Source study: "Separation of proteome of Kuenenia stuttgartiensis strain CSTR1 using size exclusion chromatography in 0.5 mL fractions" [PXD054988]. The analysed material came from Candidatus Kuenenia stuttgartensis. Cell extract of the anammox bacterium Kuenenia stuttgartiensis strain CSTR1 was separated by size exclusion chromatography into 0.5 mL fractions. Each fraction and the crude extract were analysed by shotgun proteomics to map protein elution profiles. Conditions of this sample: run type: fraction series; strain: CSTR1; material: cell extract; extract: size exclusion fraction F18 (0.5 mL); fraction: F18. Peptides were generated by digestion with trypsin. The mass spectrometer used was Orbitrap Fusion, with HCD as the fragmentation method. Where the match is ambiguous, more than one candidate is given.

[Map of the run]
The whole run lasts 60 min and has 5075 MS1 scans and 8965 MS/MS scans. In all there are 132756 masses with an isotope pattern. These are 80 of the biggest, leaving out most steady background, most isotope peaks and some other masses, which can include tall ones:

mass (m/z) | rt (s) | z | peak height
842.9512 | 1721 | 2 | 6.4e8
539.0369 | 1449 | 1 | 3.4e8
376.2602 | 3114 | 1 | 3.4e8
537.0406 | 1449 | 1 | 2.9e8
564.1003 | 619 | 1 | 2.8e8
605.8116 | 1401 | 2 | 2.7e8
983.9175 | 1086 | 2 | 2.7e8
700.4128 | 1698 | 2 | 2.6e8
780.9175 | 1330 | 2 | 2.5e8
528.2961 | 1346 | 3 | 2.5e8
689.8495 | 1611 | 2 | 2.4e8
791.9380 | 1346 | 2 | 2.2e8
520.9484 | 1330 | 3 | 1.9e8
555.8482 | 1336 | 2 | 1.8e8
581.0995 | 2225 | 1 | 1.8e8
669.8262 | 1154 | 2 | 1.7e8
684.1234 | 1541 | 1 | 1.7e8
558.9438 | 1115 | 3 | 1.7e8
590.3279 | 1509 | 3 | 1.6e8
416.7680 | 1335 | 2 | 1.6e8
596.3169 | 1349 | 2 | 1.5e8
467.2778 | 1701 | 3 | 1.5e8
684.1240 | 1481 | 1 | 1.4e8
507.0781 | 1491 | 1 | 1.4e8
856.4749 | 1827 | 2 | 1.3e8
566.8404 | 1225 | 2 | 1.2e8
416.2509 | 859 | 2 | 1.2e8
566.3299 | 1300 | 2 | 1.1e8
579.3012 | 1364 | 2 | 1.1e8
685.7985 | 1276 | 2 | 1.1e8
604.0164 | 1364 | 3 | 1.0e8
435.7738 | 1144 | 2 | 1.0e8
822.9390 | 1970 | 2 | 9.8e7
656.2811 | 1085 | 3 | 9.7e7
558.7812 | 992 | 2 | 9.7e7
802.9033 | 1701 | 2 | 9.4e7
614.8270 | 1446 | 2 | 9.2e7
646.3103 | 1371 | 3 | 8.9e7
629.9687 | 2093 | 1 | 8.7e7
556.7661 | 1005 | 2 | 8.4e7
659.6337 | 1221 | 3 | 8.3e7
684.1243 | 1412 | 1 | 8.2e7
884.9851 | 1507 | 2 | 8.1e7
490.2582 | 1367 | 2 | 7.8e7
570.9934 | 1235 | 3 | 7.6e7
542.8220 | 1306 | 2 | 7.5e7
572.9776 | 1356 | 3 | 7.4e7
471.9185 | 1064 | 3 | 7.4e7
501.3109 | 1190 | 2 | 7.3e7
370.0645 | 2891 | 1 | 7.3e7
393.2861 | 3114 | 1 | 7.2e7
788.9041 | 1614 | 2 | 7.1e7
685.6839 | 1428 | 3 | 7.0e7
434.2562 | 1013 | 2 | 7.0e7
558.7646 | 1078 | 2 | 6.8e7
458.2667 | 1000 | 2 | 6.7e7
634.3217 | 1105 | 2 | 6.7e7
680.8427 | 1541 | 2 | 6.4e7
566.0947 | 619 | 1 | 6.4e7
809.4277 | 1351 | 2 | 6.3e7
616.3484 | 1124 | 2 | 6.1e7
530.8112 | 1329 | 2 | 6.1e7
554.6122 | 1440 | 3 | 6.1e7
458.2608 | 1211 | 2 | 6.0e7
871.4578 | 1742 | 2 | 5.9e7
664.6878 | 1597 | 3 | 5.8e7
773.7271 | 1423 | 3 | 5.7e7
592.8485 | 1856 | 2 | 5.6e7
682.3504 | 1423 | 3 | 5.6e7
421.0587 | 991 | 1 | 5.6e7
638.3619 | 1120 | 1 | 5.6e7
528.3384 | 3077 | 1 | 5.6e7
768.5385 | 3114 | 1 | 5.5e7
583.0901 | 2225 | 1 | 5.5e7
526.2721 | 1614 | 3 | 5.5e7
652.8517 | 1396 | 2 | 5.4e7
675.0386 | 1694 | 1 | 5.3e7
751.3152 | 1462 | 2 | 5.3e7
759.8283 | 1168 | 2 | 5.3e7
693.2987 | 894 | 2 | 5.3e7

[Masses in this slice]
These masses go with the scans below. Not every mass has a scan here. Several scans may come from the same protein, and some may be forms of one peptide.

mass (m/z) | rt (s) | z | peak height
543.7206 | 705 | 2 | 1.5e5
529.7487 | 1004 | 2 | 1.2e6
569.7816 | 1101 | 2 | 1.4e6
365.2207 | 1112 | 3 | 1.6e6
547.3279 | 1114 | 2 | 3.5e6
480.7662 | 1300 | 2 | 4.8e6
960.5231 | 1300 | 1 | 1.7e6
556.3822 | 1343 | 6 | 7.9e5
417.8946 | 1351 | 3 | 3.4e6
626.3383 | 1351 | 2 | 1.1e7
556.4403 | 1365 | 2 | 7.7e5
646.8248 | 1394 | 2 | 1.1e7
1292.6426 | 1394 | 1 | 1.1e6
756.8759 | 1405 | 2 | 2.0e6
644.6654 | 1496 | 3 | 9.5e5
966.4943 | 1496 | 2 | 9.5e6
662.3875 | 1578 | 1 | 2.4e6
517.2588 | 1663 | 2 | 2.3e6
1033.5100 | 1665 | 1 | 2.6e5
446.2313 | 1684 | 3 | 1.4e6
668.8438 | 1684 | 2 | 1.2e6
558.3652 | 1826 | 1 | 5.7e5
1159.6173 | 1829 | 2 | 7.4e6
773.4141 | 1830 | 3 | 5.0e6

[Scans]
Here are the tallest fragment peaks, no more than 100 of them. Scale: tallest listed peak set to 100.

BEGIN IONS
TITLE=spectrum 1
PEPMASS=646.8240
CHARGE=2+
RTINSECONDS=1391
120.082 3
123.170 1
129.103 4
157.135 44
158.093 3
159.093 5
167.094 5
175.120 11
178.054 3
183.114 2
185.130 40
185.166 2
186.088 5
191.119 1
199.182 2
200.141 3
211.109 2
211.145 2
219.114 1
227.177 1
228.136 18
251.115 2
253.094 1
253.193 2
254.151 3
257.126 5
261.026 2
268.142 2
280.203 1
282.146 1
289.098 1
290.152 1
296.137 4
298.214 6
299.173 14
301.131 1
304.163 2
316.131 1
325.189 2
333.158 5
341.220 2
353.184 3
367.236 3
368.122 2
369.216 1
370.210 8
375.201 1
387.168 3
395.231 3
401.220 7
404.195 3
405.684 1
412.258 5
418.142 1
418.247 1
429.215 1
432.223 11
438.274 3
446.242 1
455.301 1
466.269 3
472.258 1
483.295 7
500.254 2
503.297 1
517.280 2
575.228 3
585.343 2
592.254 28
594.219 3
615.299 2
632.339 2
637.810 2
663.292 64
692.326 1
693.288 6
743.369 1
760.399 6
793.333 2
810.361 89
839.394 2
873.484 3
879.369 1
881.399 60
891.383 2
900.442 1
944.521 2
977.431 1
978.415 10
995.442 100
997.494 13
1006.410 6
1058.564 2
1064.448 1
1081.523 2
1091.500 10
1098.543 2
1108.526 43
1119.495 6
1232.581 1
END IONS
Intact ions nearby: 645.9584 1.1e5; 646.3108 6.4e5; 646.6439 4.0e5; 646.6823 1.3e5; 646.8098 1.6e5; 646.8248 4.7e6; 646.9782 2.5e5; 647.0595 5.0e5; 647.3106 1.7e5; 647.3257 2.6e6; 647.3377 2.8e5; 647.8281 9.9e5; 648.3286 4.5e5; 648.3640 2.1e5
Peptide: AIINAFAC(+57.02)GAER, probability 99%
Peak annotations:
- F immonium, 120.08
- a2, 157.14
- y1-17, 158.09
- y1, 175.12
- b2, 185.13
- int. NA, 186.09
- int. AF-28, 191.12
- int. II-28, 199.18
- int. IN-28, 200.14
- int. AF, 219.11
- int. II, 227.18
- int. IN, 228.14
- b3-18, 280.20
- int. AC(+57.02)G, 289.10
- int. AFA, 290.15
- b3, 298.21
- int. INA, 299.17
- y2, 304.16
- int. NAF, 333.16
- int. IIN, 341.22
- y3, 375.20
- b4-17, 395.23
- int. NAFA, 404.20
- y7^2+, 405.68
- b4, 412.26
- int. C(+57.02)GAE, 418.14
- y4, 432.22
- int. INAF, 446.24
- a5, 455.30
- b5-17, 466.27
- b5, 483.30
- y5-17, 575.23
- y5, 592.25
- y6, 663.29
- y7-17, 793.33
- y7, 810.36
- y8, 881.40
- b9-18, 900.44
- y9-18, 977.43
- y9-17, 978.42
- y9, 995.44
- y10-17, 1091.50
- y10, 1108.53
Further peaks fit a co-eluting peptide: HDDPEVWNAIQEEAKR [z=3] - b2 253.09, b3 368.12, y4 503.30, b5 594.22, y5 632.34, b6 693.29, y6 760.40, y7 873.48, b7 879.37, y8 944.52, y9 1058.56, b9 1064.45

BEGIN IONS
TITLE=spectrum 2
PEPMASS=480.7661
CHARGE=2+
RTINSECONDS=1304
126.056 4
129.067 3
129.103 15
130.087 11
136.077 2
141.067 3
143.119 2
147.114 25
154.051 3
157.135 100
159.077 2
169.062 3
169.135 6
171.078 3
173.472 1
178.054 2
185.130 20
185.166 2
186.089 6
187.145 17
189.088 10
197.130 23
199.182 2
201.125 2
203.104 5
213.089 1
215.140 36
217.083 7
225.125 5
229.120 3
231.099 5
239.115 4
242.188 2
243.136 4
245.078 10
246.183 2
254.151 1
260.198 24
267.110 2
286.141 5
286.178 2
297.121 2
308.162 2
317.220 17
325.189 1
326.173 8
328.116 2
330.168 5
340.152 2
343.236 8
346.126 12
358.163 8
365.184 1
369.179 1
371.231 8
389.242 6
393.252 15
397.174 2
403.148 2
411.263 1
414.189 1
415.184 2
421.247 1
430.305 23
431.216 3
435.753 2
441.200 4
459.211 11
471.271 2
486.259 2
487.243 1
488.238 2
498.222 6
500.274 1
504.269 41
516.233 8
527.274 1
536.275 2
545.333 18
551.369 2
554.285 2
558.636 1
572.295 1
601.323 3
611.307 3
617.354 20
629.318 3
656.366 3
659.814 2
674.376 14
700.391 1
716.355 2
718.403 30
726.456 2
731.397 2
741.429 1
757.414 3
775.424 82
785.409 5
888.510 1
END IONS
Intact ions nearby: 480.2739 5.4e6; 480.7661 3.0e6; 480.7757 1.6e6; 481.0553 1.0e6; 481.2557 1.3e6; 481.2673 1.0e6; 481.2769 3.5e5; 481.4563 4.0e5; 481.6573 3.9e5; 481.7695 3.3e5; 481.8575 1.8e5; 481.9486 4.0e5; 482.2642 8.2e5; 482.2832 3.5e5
Peptide: ELTIDEIK, probability 99%
Peak annotations:
- y1-18, 129.10
- y1-17, 130.09
- y1, 147.11
- a2, 215.14
- b2-18, 225.13
- y2-18, 242.19
- b2, 243.14
- y2, 260.20
- b3-18, 326.17
- int. TID, 330.17
- int. IDE-18, 340.15
- int. IDE, 358.16
- y3-18, 371.23
- y3, 389.24
- int. TIDE, 459.21
- y4-18, 486.26
- y4-17, 487.24
- y4, 504.27
- b5-18, 554.29
- b5, 572.30
- y5, 617.35
- y6-18, 700.39
- y6, 718.40
Further peaks fit a co-eluting peptide: AITEDLGLK [z=2] - b2 185.13, b3 286.18, y3 317.22, y4 430.31, y5 545.33, y6 674.38, y7 775.42, y8 888.51

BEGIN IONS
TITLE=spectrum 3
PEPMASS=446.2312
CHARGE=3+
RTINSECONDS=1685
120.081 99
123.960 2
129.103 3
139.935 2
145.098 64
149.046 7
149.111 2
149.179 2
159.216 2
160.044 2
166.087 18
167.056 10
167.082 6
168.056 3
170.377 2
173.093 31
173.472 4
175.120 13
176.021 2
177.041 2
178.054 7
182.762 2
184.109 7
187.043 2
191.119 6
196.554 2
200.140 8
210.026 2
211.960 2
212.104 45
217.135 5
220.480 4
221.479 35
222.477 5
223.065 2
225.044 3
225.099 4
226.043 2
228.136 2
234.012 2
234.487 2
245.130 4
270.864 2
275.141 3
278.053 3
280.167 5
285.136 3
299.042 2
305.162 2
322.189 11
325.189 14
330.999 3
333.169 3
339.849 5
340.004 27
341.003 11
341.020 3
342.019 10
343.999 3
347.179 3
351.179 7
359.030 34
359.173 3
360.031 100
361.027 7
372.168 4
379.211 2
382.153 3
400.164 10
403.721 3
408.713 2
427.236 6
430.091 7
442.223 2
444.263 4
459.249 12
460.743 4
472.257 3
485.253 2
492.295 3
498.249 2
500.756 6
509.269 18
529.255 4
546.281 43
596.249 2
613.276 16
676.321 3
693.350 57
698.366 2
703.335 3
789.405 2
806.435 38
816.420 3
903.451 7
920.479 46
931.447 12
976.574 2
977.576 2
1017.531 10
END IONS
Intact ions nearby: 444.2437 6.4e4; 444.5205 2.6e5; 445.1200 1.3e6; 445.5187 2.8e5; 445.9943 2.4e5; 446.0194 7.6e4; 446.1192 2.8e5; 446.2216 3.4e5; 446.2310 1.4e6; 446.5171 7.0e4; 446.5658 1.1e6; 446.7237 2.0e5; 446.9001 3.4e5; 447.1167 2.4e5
Peptide: TAFPNLFSHFR, probability 99%
Peak annotations:
- F immonium, 120.08
- a2, 145.10
- b2, 173.09
- y1, 175.12
- int. PN-28, 184.11
- int. NL-28, 200.14
- int. PN, 212.10
- int. FP-28, 217.14
- int. SH, 225.10
- int. NL, 228.14
- int. FP, 245.13
- int. HF, 285.14
- y2-17, 305.16
- y2, 322.19
- int. PNL, 325.19
- y8^3+, 339.85
- y5^2+, 347.18
- int. FPN, 359.17
- int. FSH, 372.17
- y6^2+, 403.72
- y3-17, 442.22
- y3, 459.25
- y7^2+, 460.74
- int. FPNL, 472.26
- int. LFSH, 485.25
- y8-17^2+, 500.76
- y8^2+, 509.27
- y4-17, 529.26
- y4, 546.28
- y5-17, 676.32
- y5, 693.35
- y6-17, 789.41
- y6, 806.44
- y7-17, 903.45
- y7, 920.48
- y8, 1017.53

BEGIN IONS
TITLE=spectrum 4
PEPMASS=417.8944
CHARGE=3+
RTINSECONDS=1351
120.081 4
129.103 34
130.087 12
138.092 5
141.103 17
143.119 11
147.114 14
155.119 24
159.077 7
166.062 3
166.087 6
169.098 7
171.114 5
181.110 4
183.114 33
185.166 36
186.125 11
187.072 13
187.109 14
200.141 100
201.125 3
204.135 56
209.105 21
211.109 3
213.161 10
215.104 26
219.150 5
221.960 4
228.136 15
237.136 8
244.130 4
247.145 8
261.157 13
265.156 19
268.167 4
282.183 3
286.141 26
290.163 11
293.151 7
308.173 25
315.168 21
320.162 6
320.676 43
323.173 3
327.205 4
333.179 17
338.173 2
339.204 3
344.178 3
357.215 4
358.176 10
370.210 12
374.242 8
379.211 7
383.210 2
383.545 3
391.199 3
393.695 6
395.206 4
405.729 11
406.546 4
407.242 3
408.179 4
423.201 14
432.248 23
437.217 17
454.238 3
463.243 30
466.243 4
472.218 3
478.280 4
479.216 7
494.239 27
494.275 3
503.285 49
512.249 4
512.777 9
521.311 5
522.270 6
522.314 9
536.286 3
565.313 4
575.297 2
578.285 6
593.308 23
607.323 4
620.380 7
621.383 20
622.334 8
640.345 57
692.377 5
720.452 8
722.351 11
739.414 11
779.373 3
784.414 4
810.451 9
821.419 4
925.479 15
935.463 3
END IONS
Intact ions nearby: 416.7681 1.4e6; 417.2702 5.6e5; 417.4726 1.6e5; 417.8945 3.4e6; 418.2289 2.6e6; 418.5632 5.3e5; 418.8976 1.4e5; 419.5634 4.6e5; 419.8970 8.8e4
Peptide: NLVDAVHAVEGK, probability 99%
Peak annotations:
- y1-18, 129.10
- y1-17, 130.09
- int. AV-28, 143.12
- y1, 147.11
- int. DA-28, 159.08
- int. AV, 171.11
- int. HA-28, 181.11
- int. LV-28, 185.17
- y2-18, 186.13
- int. DA, 187.07
- y2-17, 187.11
- a2, 200.14
- y2, 204.14
- int. HA, 209.11
- b2-17, 211.11
- int. LV, 213.16
- int. VD, 215.10
- b2, 228.14
- int. VH, 237.14
- int. VDA, 286.14
- int. AVH, 308.17
- y3-18, 315.17
- y6^2+, 320.68
- b3, 327.21
- y3, 333.18
- y7^2+, 370.21
- int. AVHA, 379.21
- y8^2+, 405.73
- int. VHAV, 407.24
- int. DAVH, 423.20
- y4, 432.25
- int. HAVE, 437.22
- y9-18^2+, 454.24
- y9^2+, 463.24
- y5, 503.29
- y10^2+, 512.78
- y6-18, 622.33
- y6, 640.35
- y7, 739.41
- y8, 810.45
- y9, 925.48

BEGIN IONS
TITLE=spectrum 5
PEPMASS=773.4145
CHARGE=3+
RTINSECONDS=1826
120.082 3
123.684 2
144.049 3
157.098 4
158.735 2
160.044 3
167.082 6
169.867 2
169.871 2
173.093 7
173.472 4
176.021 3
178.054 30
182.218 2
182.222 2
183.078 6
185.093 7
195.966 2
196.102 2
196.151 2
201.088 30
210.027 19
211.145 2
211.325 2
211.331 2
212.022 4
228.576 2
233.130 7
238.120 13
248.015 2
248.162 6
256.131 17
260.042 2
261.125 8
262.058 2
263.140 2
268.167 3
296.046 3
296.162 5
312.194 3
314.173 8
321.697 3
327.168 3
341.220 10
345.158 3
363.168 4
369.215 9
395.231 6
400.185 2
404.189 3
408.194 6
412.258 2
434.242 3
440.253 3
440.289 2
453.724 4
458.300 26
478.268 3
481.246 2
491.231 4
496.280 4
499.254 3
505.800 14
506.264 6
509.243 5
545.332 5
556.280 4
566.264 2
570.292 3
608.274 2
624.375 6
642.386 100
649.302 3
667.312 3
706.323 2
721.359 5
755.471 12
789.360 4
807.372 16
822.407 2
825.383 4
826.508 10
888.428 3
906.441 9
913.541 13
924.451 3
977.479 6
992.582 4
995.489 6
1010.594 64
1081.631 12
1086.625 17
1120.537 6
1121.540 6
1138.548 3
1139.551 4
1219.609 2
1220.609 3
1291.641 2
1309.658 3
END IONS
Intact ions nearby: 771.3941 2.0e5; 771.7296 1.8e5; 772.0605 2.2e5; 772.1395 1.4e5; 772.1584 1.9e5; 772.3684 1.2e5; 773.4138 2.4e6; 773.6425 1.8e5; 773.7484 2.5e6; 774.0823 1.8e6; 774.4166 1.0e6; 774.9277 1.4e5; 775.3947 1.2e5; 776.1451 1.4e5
Peptide: EALPYFTGTGTVAPSAIPSPLTK, probability 99%
Peak annotations:
- F immonium, 120.08
- int. PS-28, 157.10
- int. PS-18, 167.08
- a2, 173.09
- b2-18, 183.08
- int. PS, 185.09
- b2, 201.09
- int. LP, 211.15
- int. PY-28, 233.13
- int. APS-18, 238.12
- y2, 248.16
- int. APS, 256.13
- int. PY, 261.13
- int. VAP, 268.17
- b3-18, 296.16
- int. PLT, 312.19
- b3, 314.17
- y6^2+, 321.70
- int. APSA, 327.17
- int. TVAP, 369.22
- int. IPSP, 395.23
- int. PYF, 408.19
- y4-18, 440.29
- y4, 458.30
- int. PSPLT, 496.28
- y10^2+, 505.80
- int. PYFT, 509.24
- y5, 545.33
- b5-18, 556.28
- int. PYFTG, 566.26
- y6-18, 624.38
- y6, 642.39
- int. PYFTGT, 667.31
- b6, 721.36
- y7, 755.47
- b7, 822.41
- y8, 826.51
- y9, 913.54
- y10-18, 992.58
- y10, 1010.59
- y11, 1081.63
- b11-18, 1120.54
- b11-18 iso1, 1121.54
- b11, 1138.55
- b11 iso1, 1139.55
- b12-18, 1219.61
- b12-18 iso1, 1220.61

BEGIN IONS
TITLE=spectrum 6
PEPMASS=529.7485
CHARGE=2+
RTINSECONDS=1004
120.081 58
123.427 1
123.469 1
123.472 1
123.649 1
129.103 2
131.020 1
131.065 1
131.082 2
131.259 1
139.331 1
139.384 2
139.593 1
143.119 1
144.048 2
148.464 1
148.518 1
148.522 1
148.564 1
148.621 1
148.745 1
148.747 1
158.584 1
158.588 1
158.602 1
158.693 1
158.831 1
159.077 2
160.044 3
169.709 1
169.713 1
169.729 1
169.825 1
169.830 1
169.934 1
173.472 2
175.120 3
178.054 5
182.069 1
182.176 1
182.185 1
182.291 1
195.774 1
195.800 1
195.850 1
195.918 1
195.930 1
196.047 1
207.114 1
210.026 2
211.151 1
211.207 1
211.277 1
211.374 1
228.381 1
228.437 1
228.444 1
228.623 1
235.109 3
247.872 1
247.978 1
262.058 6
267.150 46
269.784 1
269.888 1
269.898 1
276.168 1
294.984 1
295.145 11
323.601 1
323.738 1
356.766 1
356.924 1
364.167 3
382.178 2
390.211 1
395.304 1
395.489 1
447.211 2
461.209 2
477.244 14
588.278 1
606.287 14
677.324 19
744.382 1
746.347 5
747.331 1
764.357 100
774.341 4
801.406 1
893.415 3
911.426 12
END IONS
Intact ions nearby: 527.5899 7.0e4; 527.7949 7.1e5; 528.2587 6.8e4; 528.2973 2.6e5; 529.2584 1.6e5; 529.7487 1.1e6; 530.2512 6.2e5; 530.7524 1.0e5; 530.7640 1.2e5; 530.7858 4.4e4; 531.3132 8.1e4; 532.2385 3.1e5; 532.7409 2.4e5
Peptide: FFSAESNTR, probability 99%
Peak annotations:
- F immonium, 120.08
- int. SA-28, 131.08
- int. SA, 159.08
- y1, 175.12
- int. FS-28, 207.11
- int. FS, 235.11
- a2, 267.15
- y2, 276.17
- b2, 295.15
- b3-18, 364.17
- b3, 382.18
- y3, 390.21
- y8-18^2+, 447.21
- y4, 477.24
- y5-18, 588.28
- y5, 606.29
- y6, 677.32
- y7-18, 746.35
- y7-17, 747.33
- y7, 764.36
- y8-18, 893.42
- y8, 911.43

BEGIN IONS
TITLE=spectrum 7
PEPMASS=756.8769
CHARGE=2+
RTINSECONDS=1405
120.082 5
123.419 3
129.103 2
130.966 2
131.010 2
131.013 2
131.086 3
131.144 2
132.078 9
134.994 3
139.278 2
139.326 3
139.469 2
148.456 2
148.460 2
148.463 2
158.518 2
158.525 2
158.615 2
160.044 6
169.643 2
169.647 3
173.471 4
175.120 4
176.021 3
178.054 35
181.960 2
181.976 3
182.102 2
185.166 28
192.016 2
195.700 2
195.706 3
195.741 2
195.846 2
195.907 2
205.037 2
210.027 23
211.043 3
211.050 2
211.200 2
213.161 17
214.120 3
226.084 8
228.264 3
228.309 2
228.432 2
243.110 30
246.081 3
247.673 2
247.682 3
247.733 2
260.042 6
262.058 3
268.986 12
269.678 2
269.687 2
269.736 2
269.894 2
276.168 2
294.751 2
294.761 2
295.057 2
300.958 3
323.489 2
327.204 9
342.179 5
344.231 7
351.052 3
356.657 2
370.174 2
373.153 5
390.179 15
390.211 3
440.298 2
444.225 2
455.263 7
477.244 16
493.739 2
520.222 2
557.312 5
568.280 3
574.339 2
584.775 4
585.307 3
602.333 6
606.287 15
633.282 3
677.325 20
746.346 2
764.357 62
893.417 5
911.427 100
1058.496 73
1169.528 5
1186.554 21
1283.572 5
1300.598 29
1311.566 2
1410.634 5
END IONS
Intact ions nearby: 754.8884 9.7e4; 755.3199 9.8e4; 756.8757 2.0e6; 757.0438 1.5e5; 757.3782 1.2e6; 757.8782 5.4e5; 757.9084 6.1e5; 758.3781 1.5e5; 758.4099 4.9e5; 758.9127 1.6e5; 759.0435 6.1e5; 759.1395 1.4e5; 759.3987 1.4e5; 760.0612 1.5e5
Relative to scan 6, the neutral mass is about 454.26 Da heavier. Recurring here: that scan's y1, y2, y3, y4, y5, y6, y7 and y8.
Peptide: LVNQFFSAESNTR, probability 99%
Peak annotations:
- F immonium, 120.08
- y1, 175.12
- a2, 185.17
- b2, 213.16
- int. VN, 214.12
- int. NQ, 243.11
- y2, 276.17
- b3, 327.20
- int. VNQ, 342.18
- int. NQF, 390.18
- y3, 390.21
- b4, 455.26
- y4, 477.24
- a5, 574.34
- y10-18^2+, 584.78
- b5-17, 585.31
- b5, 602.33
- y5, 606.29
- y6, 677.33
- y7-18, 746.35
- y7, 764.36
- y8-18, 893.42
- y8, 911.43
- y9, 1058.50
- y10-17, 1169.53
- y10, 1186.55
- y11-17, 1283.57
- y11, 1300.60

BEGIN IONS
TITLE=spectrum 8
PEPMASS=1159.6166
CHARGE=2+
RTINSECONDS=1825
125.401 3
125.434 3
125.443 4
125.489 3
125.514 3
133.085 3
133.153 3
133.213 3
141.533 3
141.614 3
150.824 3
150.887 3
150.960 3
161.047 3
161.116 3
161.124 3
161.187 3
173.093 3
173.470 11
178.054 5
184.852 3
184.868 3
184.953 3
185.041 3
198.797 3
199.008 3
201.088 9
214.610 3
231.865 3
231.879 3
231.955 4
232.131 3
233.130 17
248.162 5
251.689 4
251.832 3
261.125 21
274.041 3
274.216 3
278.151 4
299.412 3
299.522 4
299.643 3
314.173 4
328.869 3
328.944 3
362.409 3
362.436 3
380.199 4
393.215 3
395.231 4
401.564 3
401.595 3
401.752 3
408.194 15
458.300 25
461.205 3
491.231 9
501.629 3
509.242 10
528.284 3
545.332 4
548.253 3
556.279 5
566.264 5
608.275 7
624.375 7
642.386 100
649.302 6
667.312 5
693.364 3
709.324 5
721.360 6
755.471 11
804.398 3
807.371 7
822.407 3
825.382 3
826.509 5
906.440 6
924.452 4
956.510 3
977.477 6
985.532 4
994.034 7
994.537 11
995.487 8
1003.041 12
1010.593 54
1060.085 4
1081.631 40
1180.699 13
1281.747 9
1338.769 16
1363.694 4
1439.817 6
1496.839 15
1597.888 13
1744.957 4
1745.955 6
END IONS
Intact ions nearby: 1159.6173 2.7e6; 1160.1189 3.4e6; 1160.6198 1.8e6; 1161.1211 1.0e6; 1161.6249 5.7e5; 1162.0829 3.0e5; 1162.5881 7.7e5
Same neutral mass as scan 5, in a different charge state and at about the same time. The peaks in common include that scan's y2, y4, y5, y6, y7, y8, y10 and y11.
Peptide: EALPYFTGTGTVAPSAIPSPLTK, probability 99%
Peak annotations:
- a2, 173.09
- b2, 201.09
- int. PY-28, 233.13
- y2, 248.16
- int. PY, 261.13
- b3, 314.17
- b4-18, 393.22
- int. IPSP, 395.23
- int. PYF, 408.19
- y4, 458.30
- int. PYFT, 509.24
- y5, 545.33
- b5-18, 556.28
- int. PYFTG, 566.26
- y6-18, 624.38
- y6, 642.39
- int. PYFTGT, 667.31
- a6, 693.36
- b6, 721.36
- y7, 755.47
- b7-18, 804.40
- b7, 822.41
- y8, 826.51
- y20-18^2+, 994.03
- y20-18^2+ iso1, 994.54
- y20^2+, 1003.04
- y10, 1010.59
- y11, 1081.63
- y12, 1180.70
- y13, 1281.75
- y14, 1338.77
- y15, 1439.82
- y16, 1496.84
- y17, 1597.89
- y18, 1744.96
- y18 iso1, 1745.96

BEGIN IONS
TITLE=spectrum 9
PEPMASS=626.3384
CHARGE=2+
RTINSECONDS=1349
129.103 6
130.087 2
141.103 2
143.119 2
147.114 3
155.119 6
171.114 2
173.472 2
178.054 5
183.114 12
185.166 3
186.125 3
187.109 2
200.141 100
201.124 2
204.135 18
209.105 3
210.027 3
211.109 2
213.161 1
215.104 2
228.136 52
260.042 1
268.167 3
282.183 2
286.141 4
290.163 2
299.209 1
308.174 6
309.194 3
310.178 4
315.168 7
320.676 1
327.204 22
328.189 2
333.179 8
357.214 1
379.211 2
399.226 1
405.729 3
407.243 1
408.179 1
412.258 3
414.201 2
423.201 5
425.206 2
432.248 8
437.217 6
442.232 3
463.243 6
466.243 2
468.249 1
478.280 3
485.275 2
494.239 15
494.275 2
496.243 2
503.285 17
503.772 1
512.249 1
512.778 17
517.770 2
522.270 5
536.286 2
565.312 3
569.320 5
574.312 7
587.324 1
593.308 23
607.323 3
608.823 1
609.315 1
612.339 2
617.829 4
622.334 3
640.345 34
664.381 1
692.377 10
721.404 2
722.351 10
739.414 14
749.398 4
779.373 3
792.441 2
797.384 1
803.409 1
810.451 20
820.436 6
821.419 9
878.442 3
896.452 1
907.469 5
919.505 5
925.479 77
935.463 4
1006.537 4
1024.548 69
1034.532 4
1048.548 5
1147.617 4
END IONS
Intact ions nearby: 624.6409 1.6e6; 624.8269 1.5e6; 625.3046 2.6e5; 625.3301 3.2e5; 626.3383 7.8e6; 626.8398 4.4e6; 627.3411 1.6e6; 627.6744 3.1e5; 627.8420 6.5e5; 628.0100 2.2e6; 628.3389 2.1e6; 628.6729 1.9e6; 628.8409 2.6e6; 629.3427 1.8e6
Same neutral mass as scan 4, in a different charge state and at about the same time. Shared peaks include scan 4's y6, y6^2+, y7, y8, y8^2+, y9, y9^2+ and y10^2+.
Peptide: NLVDAVHAVEGK, probability 99%
Peak annotations:
- y1-18, 129.10
- y1-17, 130.09
- int. AV-28, 143.12
- y1, 147.11
- int. AV, 171.11
- int. LV-28, 185.17
- y2-18, 186.13
- y2-17, 187.11
- a2, 200.14
- y2, 204.14
- int. HA, 209.11
- b2-17, 211.11
- int. LV, 213.16
- int. VD, 215.10
- b2, 228.14
- int. VDA, 286.14
- a3, 299.21
- int. AVH, 308.17
- b3-18, 309.19
- b3-17, 310.18
- y3-18, 315.17
- y6^2+, 320.68
- b3, 327.20
- int. LVD, 328.19
- y3, 333.18
- int. AVHA, 379.21
- int. LVDA, 399.23
- y8^2+, 405.73
- int. VHAV, 407.24
- int. DAVH, 423.20
- b4-17, 425.21
- y4, 432.25
- int. HAVE, 437.22
- b4, 442.23
- y9^2+, 463.24
- y5-18, 485.28
- b5-17, 496.24
- y5, 503.29
- y10-18^2+, 503.77
- y10^2+, 512.78
- y11^2+, 569.32
- b6, 612.34
- parent-17^2+, 617.83
- y6-18, 622.33
- y6, 640.35
- y7-18, 721.40
- y7, 739.41
- b7, 749.40
- y8-18, 792.44
- b8-17, 803.41
- y8, 810.45
- b8, 820.44
- y9-18, 907.47
- b9, 919.51
- y9, 925.48
- y10-18, 1006.54
- y10, 1024.55
- b10, 1048.55

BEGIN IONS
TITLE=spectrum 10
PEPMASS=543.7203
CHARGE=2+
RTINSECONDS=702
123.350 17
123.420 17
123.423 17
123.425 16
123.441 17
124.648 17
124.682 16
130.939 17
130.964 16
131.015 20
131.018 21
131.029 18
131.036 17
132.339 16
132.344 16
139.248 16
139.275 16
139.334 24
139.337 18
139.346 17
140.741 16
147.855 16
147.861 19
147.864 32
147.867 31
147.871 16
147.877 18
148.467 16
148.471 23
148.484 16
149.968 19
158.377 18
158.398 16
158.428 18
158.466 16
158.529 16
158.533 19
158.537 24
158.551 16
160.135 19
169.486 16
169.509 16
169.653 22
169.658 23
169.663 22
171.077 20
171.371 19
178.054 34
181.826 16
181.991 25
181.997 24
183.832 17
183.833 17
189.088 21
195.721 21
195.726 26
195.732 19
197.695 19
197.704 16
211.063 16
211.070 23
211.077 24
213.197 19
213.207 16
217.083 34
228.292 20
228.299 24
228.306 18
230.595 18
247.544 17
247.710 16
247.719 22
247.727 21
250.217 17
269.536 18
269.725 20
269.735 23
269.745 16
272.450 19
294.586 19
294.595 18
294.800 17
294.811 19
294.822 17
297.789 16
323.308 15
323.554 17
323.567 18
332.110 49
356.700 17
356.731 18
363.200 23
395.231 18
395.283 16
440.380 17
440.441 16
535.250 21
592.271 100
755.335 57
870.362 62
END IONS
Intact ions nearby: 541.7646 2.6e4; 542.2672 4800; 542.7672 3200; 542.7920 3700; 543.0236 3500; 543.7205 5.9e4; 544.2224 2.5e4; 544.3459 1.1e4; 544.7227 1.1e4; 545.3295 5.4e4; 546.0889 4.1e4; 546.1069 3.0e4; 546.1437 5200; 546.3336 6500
Peptide: TDDYGGDTSR, probability 99%
Peak annotations:
- a2, 189.09
- b2, 217.08
- b3, 332.11
- y3, 363.20
- y5, 535.25
- y6, 592.27
- y7, 755.34
- y8, 870.36

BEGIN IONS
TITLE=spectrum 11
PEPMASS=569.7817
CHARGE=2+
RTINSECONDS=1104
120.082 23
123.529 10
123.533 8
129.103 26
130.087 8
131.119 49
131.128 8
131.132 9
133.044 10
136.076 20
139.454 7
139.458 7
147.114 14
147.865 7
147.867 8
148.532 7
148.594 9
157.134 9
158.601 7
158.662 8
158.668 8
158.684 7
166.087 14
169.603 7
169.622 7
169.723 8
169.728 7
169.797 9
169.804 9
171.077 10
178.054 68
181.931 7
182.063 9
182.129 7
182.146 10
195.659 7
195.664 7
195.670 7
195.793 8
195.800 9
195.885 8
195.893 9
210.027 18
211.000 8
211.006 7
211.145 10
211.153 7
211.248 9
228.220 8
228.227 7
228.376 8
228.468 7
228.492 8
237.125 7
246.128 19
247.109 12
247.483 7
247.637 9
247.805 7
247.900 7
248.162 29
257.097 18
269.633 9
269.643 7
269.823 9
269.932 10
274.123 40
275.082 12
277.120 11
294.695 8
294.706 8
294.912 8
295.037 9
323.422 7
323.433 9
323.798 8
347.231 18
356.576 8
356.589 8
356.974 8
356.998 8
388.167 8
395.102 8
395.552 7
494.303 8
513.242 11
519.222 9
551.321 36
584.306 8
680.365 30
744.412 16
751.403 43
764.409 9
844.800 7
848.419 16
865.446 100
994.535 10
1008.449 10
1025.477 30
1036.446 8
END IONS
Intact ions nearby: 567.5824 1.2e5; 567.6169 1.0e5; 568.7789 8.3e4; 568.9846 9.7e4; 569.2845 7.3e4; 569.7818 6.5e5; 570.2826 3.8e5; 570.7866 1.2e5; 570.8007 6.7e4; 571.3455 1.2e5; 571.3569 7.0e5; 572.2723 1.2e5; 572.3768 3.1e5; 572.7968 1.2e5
Peptide: LC(+57.02)NAEGFVTK, probability 99%
Peak annotations:
- F immonium, 120.08
- y1-18, 129.10
- y1-17, 130.09
- C(cam) immonium, 133.04
- y1, 147.11
- a2, 246.13
- y2, 248.16
- b2, 274.12
- y3, 347.23
- b3, 388.17
- y4, 494.30
- y9^2+, 513.24
- y5, 551.32
- y6, 680.37
- y7, 751.40
- y8-17, 848.42
- y8, 865.45
- y9-17, 1008.45
- y9, 1025.48

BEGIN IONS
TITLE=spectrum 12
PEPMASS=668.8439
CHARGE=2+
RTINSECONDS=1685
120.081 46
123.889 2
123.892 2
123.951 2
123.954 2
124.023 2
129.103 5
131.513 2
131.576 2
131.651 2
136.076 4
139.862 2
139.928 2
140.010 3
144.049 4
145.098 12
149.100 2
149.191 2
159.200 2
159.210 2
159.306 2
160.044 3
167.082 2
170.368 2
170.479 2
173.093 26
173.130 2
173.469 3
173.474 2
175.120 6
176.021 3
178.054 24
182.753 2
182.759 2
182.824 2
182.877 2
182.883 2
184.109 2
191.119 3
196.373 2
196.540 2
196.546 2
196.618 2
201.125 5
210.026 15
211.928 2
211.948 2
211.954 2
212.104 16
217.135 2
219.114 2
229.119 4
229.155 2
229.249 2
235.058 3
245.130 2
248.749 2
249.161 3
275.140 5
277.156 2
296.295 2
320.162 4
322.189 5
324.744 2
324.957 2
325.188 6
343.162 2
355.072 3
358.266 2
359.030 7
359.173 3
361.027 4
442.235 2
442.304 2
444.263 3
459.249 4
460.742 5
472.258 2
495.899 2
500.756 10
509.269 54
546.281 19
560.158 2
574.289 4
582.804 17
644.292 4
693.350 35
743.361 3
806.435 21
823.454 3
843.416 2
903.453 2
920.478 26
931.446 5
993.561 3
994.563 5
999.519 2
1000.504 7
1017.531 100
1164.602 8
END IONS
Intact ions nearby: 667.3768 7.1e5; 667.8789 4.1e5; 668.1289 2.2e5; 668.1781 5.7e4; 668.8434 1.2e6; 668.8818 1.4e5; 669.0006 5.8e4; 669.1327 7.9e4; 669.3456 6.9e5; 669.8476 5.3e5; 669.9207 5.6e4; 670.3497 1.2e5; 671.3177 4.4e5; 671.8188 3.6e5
The same neutral mass as scan 3, in a different charge state and at about the same time. The peaks in common include that scan's y3, y4, y5, y6, y7, y7^2+, y8 and y8^2+.
Peptide: TAFPNLFSHFR, probability 99%
Peak annotations:
- F immonium, 120.08
- a2, 145.10
- b2, 173.09
- y1, 175.12
- int. PN-28, 184.11
- int. AF-28, 191.12
- int. PN, 212.10
- int. FP-28, 217.14
- int. AF, 219.11
- int. FP, 245.13
- b3, 320.16
- y2, 322.19
- int. PNL, 325.19
- int. FPN, 359.17
- y3, 459.25
- y7^2+, 460.74
- int. FPNL, 472.26
- y8-17^2+, 500.76
- y8^2+, 509.27
- y4, 546.28
- y9-17^2+, 574.29
- y9^2+, 582.80
- y5, 693.35
- y6, 806.44
- y7-17, 903.45
- y7, 920.48
- y8-18, 999.52
- y8-17, 1000.50
- y8, 1017.53
- y9, 1164.60

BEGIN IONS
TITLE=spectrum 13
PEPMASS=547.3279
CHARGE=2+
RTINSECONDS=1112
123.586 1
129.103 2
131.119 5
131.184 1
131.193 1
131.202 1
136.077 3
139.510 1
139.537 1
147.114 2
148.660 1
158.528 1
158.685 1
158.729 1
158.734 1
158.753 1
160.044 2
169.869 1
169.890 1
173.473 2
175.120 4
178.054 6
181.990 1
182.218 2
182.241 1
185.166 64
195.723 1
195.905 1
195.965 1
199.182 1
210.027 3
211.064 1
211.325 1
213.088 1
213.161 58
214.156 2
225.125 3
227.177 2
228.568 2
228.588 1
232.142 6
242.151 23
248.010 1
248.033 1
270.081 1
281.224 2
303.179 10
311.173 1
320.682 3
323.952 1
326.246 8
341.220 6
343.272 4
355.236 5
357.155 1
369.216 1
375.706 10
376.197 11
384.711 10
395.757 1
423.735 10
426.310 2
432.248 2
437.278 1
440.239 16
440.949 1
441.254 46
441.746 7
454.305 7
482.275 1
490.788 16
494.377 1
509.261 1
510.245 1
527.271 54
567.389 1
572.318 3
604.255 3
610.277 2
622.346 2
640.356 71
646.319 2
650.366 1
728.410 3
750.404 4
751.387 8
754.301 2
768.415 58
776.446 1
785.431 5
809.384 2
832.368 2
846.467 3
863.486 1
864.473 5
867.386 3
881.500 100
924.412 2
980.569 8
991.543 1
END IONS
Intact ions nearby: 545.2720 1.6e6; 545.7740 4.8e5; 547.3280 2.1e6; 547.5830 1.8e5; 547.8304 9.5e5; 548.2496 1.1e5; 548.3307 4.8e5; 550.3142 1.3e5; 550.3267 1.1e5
Peptide: IVLQLSHAGR, probability 99%
Peak annotations:
- y1, 175.12
- a2, 185.17
- b2, 213.16
- int. LQ-28, 214.16
- y2, 232.14
- int. LQ, 242.15
- y3, 303.18
- y6^2+, 320.68
- b3, 326.25
- int. VLQ, 341.22
- int. LQL, 355.24
- y7-18^2+, 375.71
- y7-17^2+, 376.20
- y7^2+, 384.71
- a4, 426.31
- y8-18^2+, 432.25
- b4-17, 437.28
- y4, 440.24
- y8^2+, 441.25
- b4, 454.31
- y9-17^2+, 482.28
- y9^2+, 490.79
- y5-18, 509.26
- y5-17, 510.25
- y5, 527.27
- b5, 567.39
- y6-18, 622.35
- y6, 640.36
- y7-18, 750.40
- y7-17, 751.39
- y7, 768.42
- y8-18, 863.49
- y8-17, 864.47
- y8, 881.50
- y9, 980.57

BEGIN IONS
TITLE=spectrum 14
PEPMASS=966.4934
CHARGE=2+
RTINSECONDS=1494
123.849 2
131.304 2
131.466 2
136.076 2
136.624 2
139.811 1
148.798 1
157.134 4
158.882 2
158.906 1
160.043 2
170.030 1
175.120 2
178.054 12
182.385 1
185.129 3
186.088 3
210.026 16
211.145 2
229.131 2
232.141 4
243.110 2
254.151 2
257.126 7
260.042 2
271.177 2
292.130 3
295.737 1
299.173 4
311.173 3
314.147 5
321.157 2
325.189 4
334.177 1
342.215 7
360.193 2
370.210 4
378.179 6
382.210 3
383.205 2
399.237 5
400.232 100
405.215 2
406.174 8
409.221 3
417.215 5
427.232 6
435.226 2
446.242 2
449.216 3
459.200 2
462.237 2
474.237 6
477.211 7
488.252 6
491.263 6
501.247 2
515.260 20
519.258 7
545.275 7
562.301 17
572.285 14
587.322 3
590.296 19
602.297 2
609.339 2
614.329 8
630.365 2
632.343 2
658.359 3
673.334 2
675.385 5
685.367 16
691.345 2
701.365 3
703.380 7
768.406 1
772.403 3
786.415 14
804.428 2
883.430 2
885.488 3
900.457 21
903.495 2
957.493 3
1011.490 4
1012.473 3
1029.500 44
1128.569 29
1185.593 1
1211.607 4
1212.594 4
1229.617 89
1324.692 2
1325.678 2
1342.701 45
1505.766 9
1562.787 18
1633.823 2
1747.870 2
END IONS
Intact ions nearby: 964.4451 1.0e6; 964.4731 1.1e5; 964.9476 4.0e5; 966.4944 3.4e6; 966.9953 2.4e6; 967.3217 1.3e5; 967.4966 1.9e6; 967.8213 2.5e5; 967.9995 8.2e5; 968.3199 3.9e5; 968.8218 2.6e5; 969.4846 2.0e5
Peptide: ALGGAGYITVENTAVDPAGR, probability 99%
Peak annotations:
- Y immonium, 136.08
- a2, 157.13
- y1, 175.12
- b2, 185.13
- int. GGA, 186.09
- y2, 232.14
- int. GGAG, 243.11
- a4, 271.18
- int. AGY, 292.13
- b4, 299.17
- int. GYI, 334.18
- a5, 342.22
- b5, 370.21
- y4-17, 383.21
- a6, 399.24
- y4, 400.23
- int. AGYI, 405.22
- b6-18, 409.22
- b6, 427.23
- int. GYIT, 435.23
- y5, 515.26
- a7, 562.30
- b7-18, 572.29
- b7, 590.30
- y6, 614.33
- a8, 675.39
- y7, 685.37
- b8, 703.38
- y8-18, 768.41
- y8, 786.42
- b9, 804.43
- y9-17, 883.43
- b10-18, 885.49
- y9, 900.46
- b10, 903.50
- parent-18^2+, 957.49
- y10-18, 1011.49
- y10-17, 1012.47
- y10, 1029.50
- y11, 1128.57
- y12-18, 1211.61
- y12-17, 1212.59
- y12, 1229.62
- y13-18, 1324.69
- y13-17, 1325.68
- y13, 1342.70
- y14, 1505.77
- y15, 1562.79
- y16, 1633.82
- y18, 1747.87

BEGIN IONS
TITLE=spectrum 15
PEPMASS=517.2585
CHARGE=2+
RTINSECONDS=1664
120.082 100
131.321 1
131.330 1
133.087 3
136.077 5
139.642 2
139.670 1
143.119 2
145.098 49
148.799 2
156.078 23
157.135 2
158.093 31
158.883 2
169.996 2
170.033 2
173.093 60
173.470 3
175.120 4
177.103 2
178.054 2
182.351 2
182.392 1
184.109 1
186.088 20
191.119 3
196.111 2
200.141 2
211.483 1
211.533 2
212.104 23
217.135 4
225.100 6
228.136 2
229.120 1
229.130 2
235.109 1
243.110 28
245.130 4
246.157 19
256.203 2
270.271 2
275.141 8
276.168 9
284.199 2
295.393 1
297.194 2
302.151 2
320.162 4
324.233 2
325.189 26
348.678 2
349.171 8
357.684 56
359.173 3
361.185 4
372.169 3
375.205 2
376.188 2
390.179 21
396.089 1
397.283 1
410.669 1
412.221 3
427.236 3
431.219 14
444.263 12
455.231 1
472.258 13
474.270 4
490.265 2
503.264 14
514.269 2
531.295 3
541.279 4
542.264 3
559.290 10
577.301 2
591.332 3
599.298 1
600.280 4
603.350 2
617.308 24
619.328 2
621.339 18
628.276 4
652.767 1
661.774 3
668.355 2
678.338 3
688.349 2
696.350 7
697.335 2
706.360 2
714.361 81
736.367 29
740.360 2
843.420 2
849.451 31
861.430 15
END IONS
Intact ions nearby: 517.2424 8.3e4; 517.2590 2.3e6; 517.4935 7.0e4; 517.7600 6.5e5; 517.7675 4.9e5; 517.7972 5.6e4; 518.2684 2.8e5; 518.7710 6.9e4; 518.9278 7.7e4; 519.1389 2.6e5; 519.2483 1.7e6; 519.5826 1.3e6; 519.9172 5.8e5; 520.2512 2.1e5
Relative to scan 3, the neutral mass is about 303.17 Da lighter. The peaks in common include that scan's b2. Moved by the same mass: that scan's y3 to 156.08 (y1 here), y4 to 243.11 (y2 here), y5 to 390.18 (y3 here), y6 to 503.26 (y4 here), y7 to 617.31 (y5 here).
Peptide: TAFPNLFSH, probability 99%
Peak annotations:
- F immonium, 120.08
- a2, 145.10
- y1, 156.08
- b2, 173.09
- int. PN-28, 184.11
- int. NL-28, 200.14
- int. PN, 212.10
- int. FP-28, 217.14
- y2-18, 225.10
- int. NL, 228.14
- int. FS, 235.11
- y2, 243.11
- int. FP, 245.13
- b3-18, 302.15
- b3, 320.16
- int. PNL, 325.19
- y6-18^2+, 348.68
- y6-17^2+, 349.17
- y6^2+, 357.68
- int. FPN, 359.17
- y3-18, 372.17
- int. NLF, 375.21
- y3, 390.18
- y7^2+, 431.22
- int. FPNL, 472.26
- y4, 503.26
- int. PNLFS, 559.29
- y5-18, 599.30
- y5-17, 600.28
- y5, 617.31
- y6-18, 696.35
- y6-17, 697.34
- y6, 714.36
- y7-18, 843.42
- y7, 861.43

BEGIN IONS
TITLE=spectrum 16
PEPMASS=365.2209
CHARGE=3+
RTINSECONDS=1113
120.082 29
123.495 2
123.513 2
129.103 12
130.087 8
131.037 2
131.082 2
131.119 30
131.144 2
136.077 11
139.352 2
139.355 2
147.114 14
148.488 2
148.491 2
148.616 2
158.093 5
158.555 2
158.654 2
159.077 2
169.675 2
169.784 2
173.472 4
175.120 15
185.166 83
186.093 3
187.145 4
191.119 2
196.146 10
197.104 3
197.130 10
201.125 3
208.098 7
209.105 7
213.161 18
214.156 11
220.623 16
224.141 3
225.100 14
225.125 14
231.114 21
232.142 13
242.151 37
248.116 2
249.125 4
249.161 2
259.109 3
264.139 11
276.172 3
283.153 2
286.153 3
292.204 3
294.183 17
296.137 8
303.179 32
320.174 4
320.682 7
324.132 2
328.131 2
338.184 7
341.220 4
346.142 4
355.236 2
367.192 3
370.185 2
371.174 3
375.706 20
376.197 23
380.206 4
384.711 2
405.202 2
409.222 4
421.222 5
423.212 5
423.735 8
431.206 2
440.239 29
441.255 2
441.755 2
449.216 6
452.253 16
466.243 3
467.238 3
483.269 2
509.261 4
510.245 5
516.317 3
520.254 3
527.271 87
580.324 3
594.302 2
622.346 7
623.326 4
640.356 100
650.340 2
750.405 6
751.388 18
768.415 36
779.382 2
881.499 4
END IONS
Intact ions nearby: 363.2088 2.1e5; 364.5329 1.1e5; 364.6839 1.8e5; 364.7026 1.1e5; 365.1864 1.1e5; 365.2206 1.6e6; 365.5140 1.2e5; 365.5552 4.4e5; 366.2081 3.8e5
Same neutral mass as scan 13, in a different charge state and at about the same time. The peaks in common include scan 13's y4, y5, y6, y6^2+, y7, y7^2+, y8 and y8^2+.
Peptide: IVLQLSHAGR, probability 99%
Peak annotations:
- y1-17, 158.09
- y1, 175.12
- a2, 185.17
- int. SH-28, 197.10
- int. LS, 201.13
- int. HA, 209.11
- b2, 213.16
- int. LQ-28, 214.16
- y4^2+, 220.62
- int. SH, 225.10
- y2, 232.14
- int. LQ, 242.15
- y5^2+, 264.14
- y3-17, 286.15
- int. SHA, 296.14
- y3, 303.18
- int. LSH-18, 320.17
- y6^2+, 320.68
- int. LSH, 338.18
- int. VLQ, 341.22
- int. LQL, 355.24
- y7-18^2+, 375.71
- y7-17^2+, 376.20
- y7^2+, 384.71
- int. LSHA, 409.22
- y4-17, 423.21
- y4, 440.24
- y8^2+, 441.26
- y8^2+ iso1, 441.76
- int. QLSH, 466.24
- y5-18, 509.26
- y5-17, 510.25
- y5, 527.27
- y6-18, 622.35
- y6-17, 623.33
- y6, 640.36
- y7-18, 750.41
- y7-17, 751.39
- y7, 768.42
- y8, 881.50

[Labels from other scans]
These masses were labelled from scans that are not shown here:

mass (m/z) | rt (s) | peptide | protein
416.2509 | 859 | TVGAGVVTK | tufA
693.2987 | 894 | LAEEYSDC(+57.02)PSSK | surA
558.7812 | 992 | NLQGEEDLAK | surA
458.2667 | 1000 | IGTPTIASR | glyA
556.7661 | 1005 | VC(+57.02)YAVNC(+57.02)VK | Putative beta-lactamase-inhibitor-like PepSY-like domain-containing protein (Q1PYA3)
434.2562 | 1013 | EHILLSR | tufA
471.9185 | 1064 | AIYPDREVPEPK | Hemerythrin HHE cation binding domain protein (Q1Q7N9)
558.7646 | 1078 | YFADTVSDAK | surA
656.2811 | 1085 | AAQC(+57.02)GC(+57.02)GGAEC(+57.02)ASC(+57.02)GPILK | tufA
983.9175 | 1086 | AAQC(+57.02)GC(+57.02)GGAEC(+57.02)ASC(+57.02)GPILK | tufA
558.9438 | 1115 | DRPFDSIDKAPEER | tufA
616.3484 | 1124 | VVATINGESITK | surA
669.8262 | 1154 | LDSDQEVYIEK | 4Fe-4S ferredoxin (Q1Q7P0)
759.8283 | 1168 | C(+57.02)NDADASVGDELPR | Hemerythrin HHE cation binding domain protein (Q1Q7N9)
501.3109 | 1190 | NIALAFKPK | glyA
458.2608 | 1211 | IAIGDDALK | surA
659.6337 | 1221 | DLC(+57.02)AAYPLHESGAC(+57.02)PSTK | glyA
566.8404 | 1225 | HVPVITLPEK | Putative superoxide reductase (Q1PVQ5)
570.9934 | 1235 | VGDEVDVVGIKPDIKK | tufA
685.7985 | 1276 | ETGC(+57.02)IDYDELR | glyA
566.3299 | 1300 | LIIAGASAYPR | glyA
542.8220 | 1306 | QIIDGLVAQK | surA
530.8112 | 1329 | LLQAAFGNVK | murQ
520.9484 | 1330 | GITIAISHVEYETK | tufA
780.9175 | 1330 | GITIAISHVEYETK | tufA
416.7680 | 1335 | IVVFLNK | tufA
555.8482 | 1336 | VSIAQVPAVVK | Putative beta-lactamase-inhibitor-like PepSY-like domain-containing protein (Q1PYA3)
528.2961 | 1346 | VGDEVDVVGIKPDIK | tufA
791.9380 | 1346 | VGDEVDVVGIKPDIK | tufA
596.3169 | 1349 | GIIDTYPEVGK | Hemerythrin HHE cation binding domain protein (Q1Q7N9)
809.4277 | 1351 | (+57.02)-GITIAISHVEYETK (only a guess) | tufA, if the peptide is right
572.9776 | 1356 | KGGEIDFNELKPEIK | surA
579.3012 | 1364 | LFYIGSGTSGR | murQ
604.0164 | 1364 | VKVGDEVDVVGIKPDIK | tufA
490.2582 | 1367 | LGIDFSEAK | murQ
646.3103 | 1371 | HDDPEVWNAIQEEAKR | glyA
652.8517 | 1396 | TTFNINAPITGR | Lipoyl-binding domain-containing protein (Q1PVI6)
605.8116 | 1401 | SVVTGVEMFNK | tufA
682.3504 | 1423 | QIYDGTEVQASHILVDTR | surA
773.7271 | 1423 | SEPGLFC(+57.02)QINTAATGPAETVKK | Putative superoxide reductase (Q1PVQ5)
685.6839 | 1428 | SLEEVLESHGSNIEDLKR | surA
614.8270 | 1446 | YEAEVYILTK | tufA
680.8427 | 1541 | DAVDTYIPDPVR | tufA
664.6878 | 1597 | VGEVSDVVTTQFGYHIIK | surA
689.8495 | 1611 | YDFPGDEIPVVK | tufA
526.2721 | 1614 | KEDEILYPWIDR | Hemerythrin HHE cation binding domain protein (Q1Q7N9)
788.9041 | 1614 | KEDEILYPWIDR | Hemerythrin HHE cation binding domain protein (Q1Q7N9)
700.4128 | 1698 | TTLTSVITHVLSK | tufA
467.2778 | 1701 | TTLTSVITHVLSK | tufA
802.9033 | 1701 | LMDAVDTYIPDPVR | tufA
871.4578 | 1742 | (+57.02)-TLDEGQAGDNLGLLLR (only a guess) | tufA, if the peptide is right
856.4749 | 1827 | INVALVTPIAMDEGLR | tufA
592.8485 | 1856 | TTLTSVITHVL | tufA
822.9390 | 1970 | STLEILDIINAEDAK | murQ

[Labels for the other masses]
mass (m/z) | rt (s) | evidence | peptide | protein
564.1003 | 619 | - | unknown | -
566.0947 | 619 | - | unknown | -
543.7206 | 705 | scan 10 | TDDYGGDTSR | Similar to NADH oxidase (Q1PZY3)
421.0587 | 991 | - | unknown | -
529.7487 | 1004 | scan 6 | FFSAESNTR | Similar to NADH oxidase (Q1PZY3)
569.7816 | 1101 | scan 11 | LC(+57.02)NAEGFVTK | Similar to NADH oxidase (Q1PZY3)
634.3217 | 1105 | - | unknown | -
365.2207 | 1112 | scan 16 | IVLQLSHAGR | Similar to NADH oxidase (Q1PZY3)
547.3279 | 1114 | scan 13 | IVLQLSHAGR | Similar to NADH oxidase (Q1PZY3)
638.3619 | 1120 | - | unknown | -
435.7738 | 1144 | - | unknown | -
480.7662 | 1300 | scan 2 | ELTIDEIK | Similar to NADH oxidase (Q1PZY3)
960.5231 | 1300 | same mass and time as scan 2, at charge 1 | ELTIDEIK | Similar to NADH oxidase (Q1PZY3)
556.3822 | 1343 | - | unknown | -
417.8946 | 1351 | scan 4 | NLVDAVHAVEGK | Similar to NADH oxidase (Q1PZY3)
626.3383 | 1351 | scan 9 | NLVDAVHAVEGK | Similar to NADH oxidase (Q1PZY3)
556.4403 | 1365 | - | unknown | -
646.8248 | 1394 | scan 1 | AIINAFAC(+57.02)GAER | Similar to NADH oxidase (Q1PZY3)
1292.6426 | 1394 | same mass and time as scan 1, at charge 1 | AIINAFAC(+57.02)GAER | Similar to NADH oxidase (Q1PZY3)
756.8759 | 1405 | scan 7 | LVNQFFSAESNTR | Similar to NADH oxidase (Q1PZY3)
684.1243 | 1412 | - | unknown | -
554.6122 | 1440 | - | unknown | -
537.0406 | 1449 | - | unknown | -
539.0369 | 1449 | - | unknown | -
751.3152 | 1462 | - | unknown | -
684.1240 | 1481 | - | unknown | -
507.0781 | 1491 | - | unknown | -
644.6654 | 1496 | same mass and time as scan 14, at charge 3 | ALGGAGYITVENTAVDPAGR | Similar to NADH oxidase (Q1PZY3)
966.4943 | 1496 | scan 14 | ALGGAGYITVENTAVDPAGR | Similar to NADH oxidase (Q1PZY3)
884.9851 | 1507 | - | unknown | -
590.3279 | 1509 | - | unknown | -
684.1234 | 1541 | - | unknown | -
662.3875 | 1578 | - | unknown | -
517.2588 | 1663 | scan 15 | TAFPNLFSH | Similar to NADH oxidase (Q1PZY3)
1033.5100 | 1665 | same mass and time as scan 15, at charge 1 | TAFPNLFSH | Similar to NADH oxidase (Q1PZY3)
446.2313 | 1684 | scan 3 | TAFPNLFSHFR | Similar to NADH oxidase (Q1PZY3)
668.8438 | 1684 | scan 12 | TAFPNLFSHFR | Similar to NADH oxidase (Q1PZY3)
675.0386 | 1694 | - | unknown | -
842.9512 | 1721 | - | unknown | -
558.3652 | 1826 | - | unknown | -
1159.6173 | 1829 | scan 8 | EALPYFTGTGTVAPSAIPSPLTK | Similar to NADH oxidase (Q1PZY3)
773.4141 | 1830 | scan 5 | EALPYFTGTGTVAPSAIPSPLTK | Similar to NADH oxidase (Q1PZY3)
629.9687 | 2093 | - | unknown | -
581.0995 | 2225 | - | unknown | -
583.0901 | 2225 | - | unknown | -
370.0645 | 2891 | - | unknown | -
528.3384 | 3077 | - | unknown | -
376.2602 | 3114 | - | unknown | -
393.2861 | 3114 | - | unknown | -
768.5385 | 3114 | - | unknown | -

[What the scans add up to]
- Scans 1, 2, 3, 4, 5, 6, 7, 8, 9, 10, 11, 12, 13, 14, 15 and 16: 12 peptides of Similar to NADH oxidase (kustd1906, Q1PZY3, Kuenenia stuttgartiensis). These scans cover residues 20-30, 49-58, 68-87, 106-150, 155-174 and 192-214 of its 659 residues.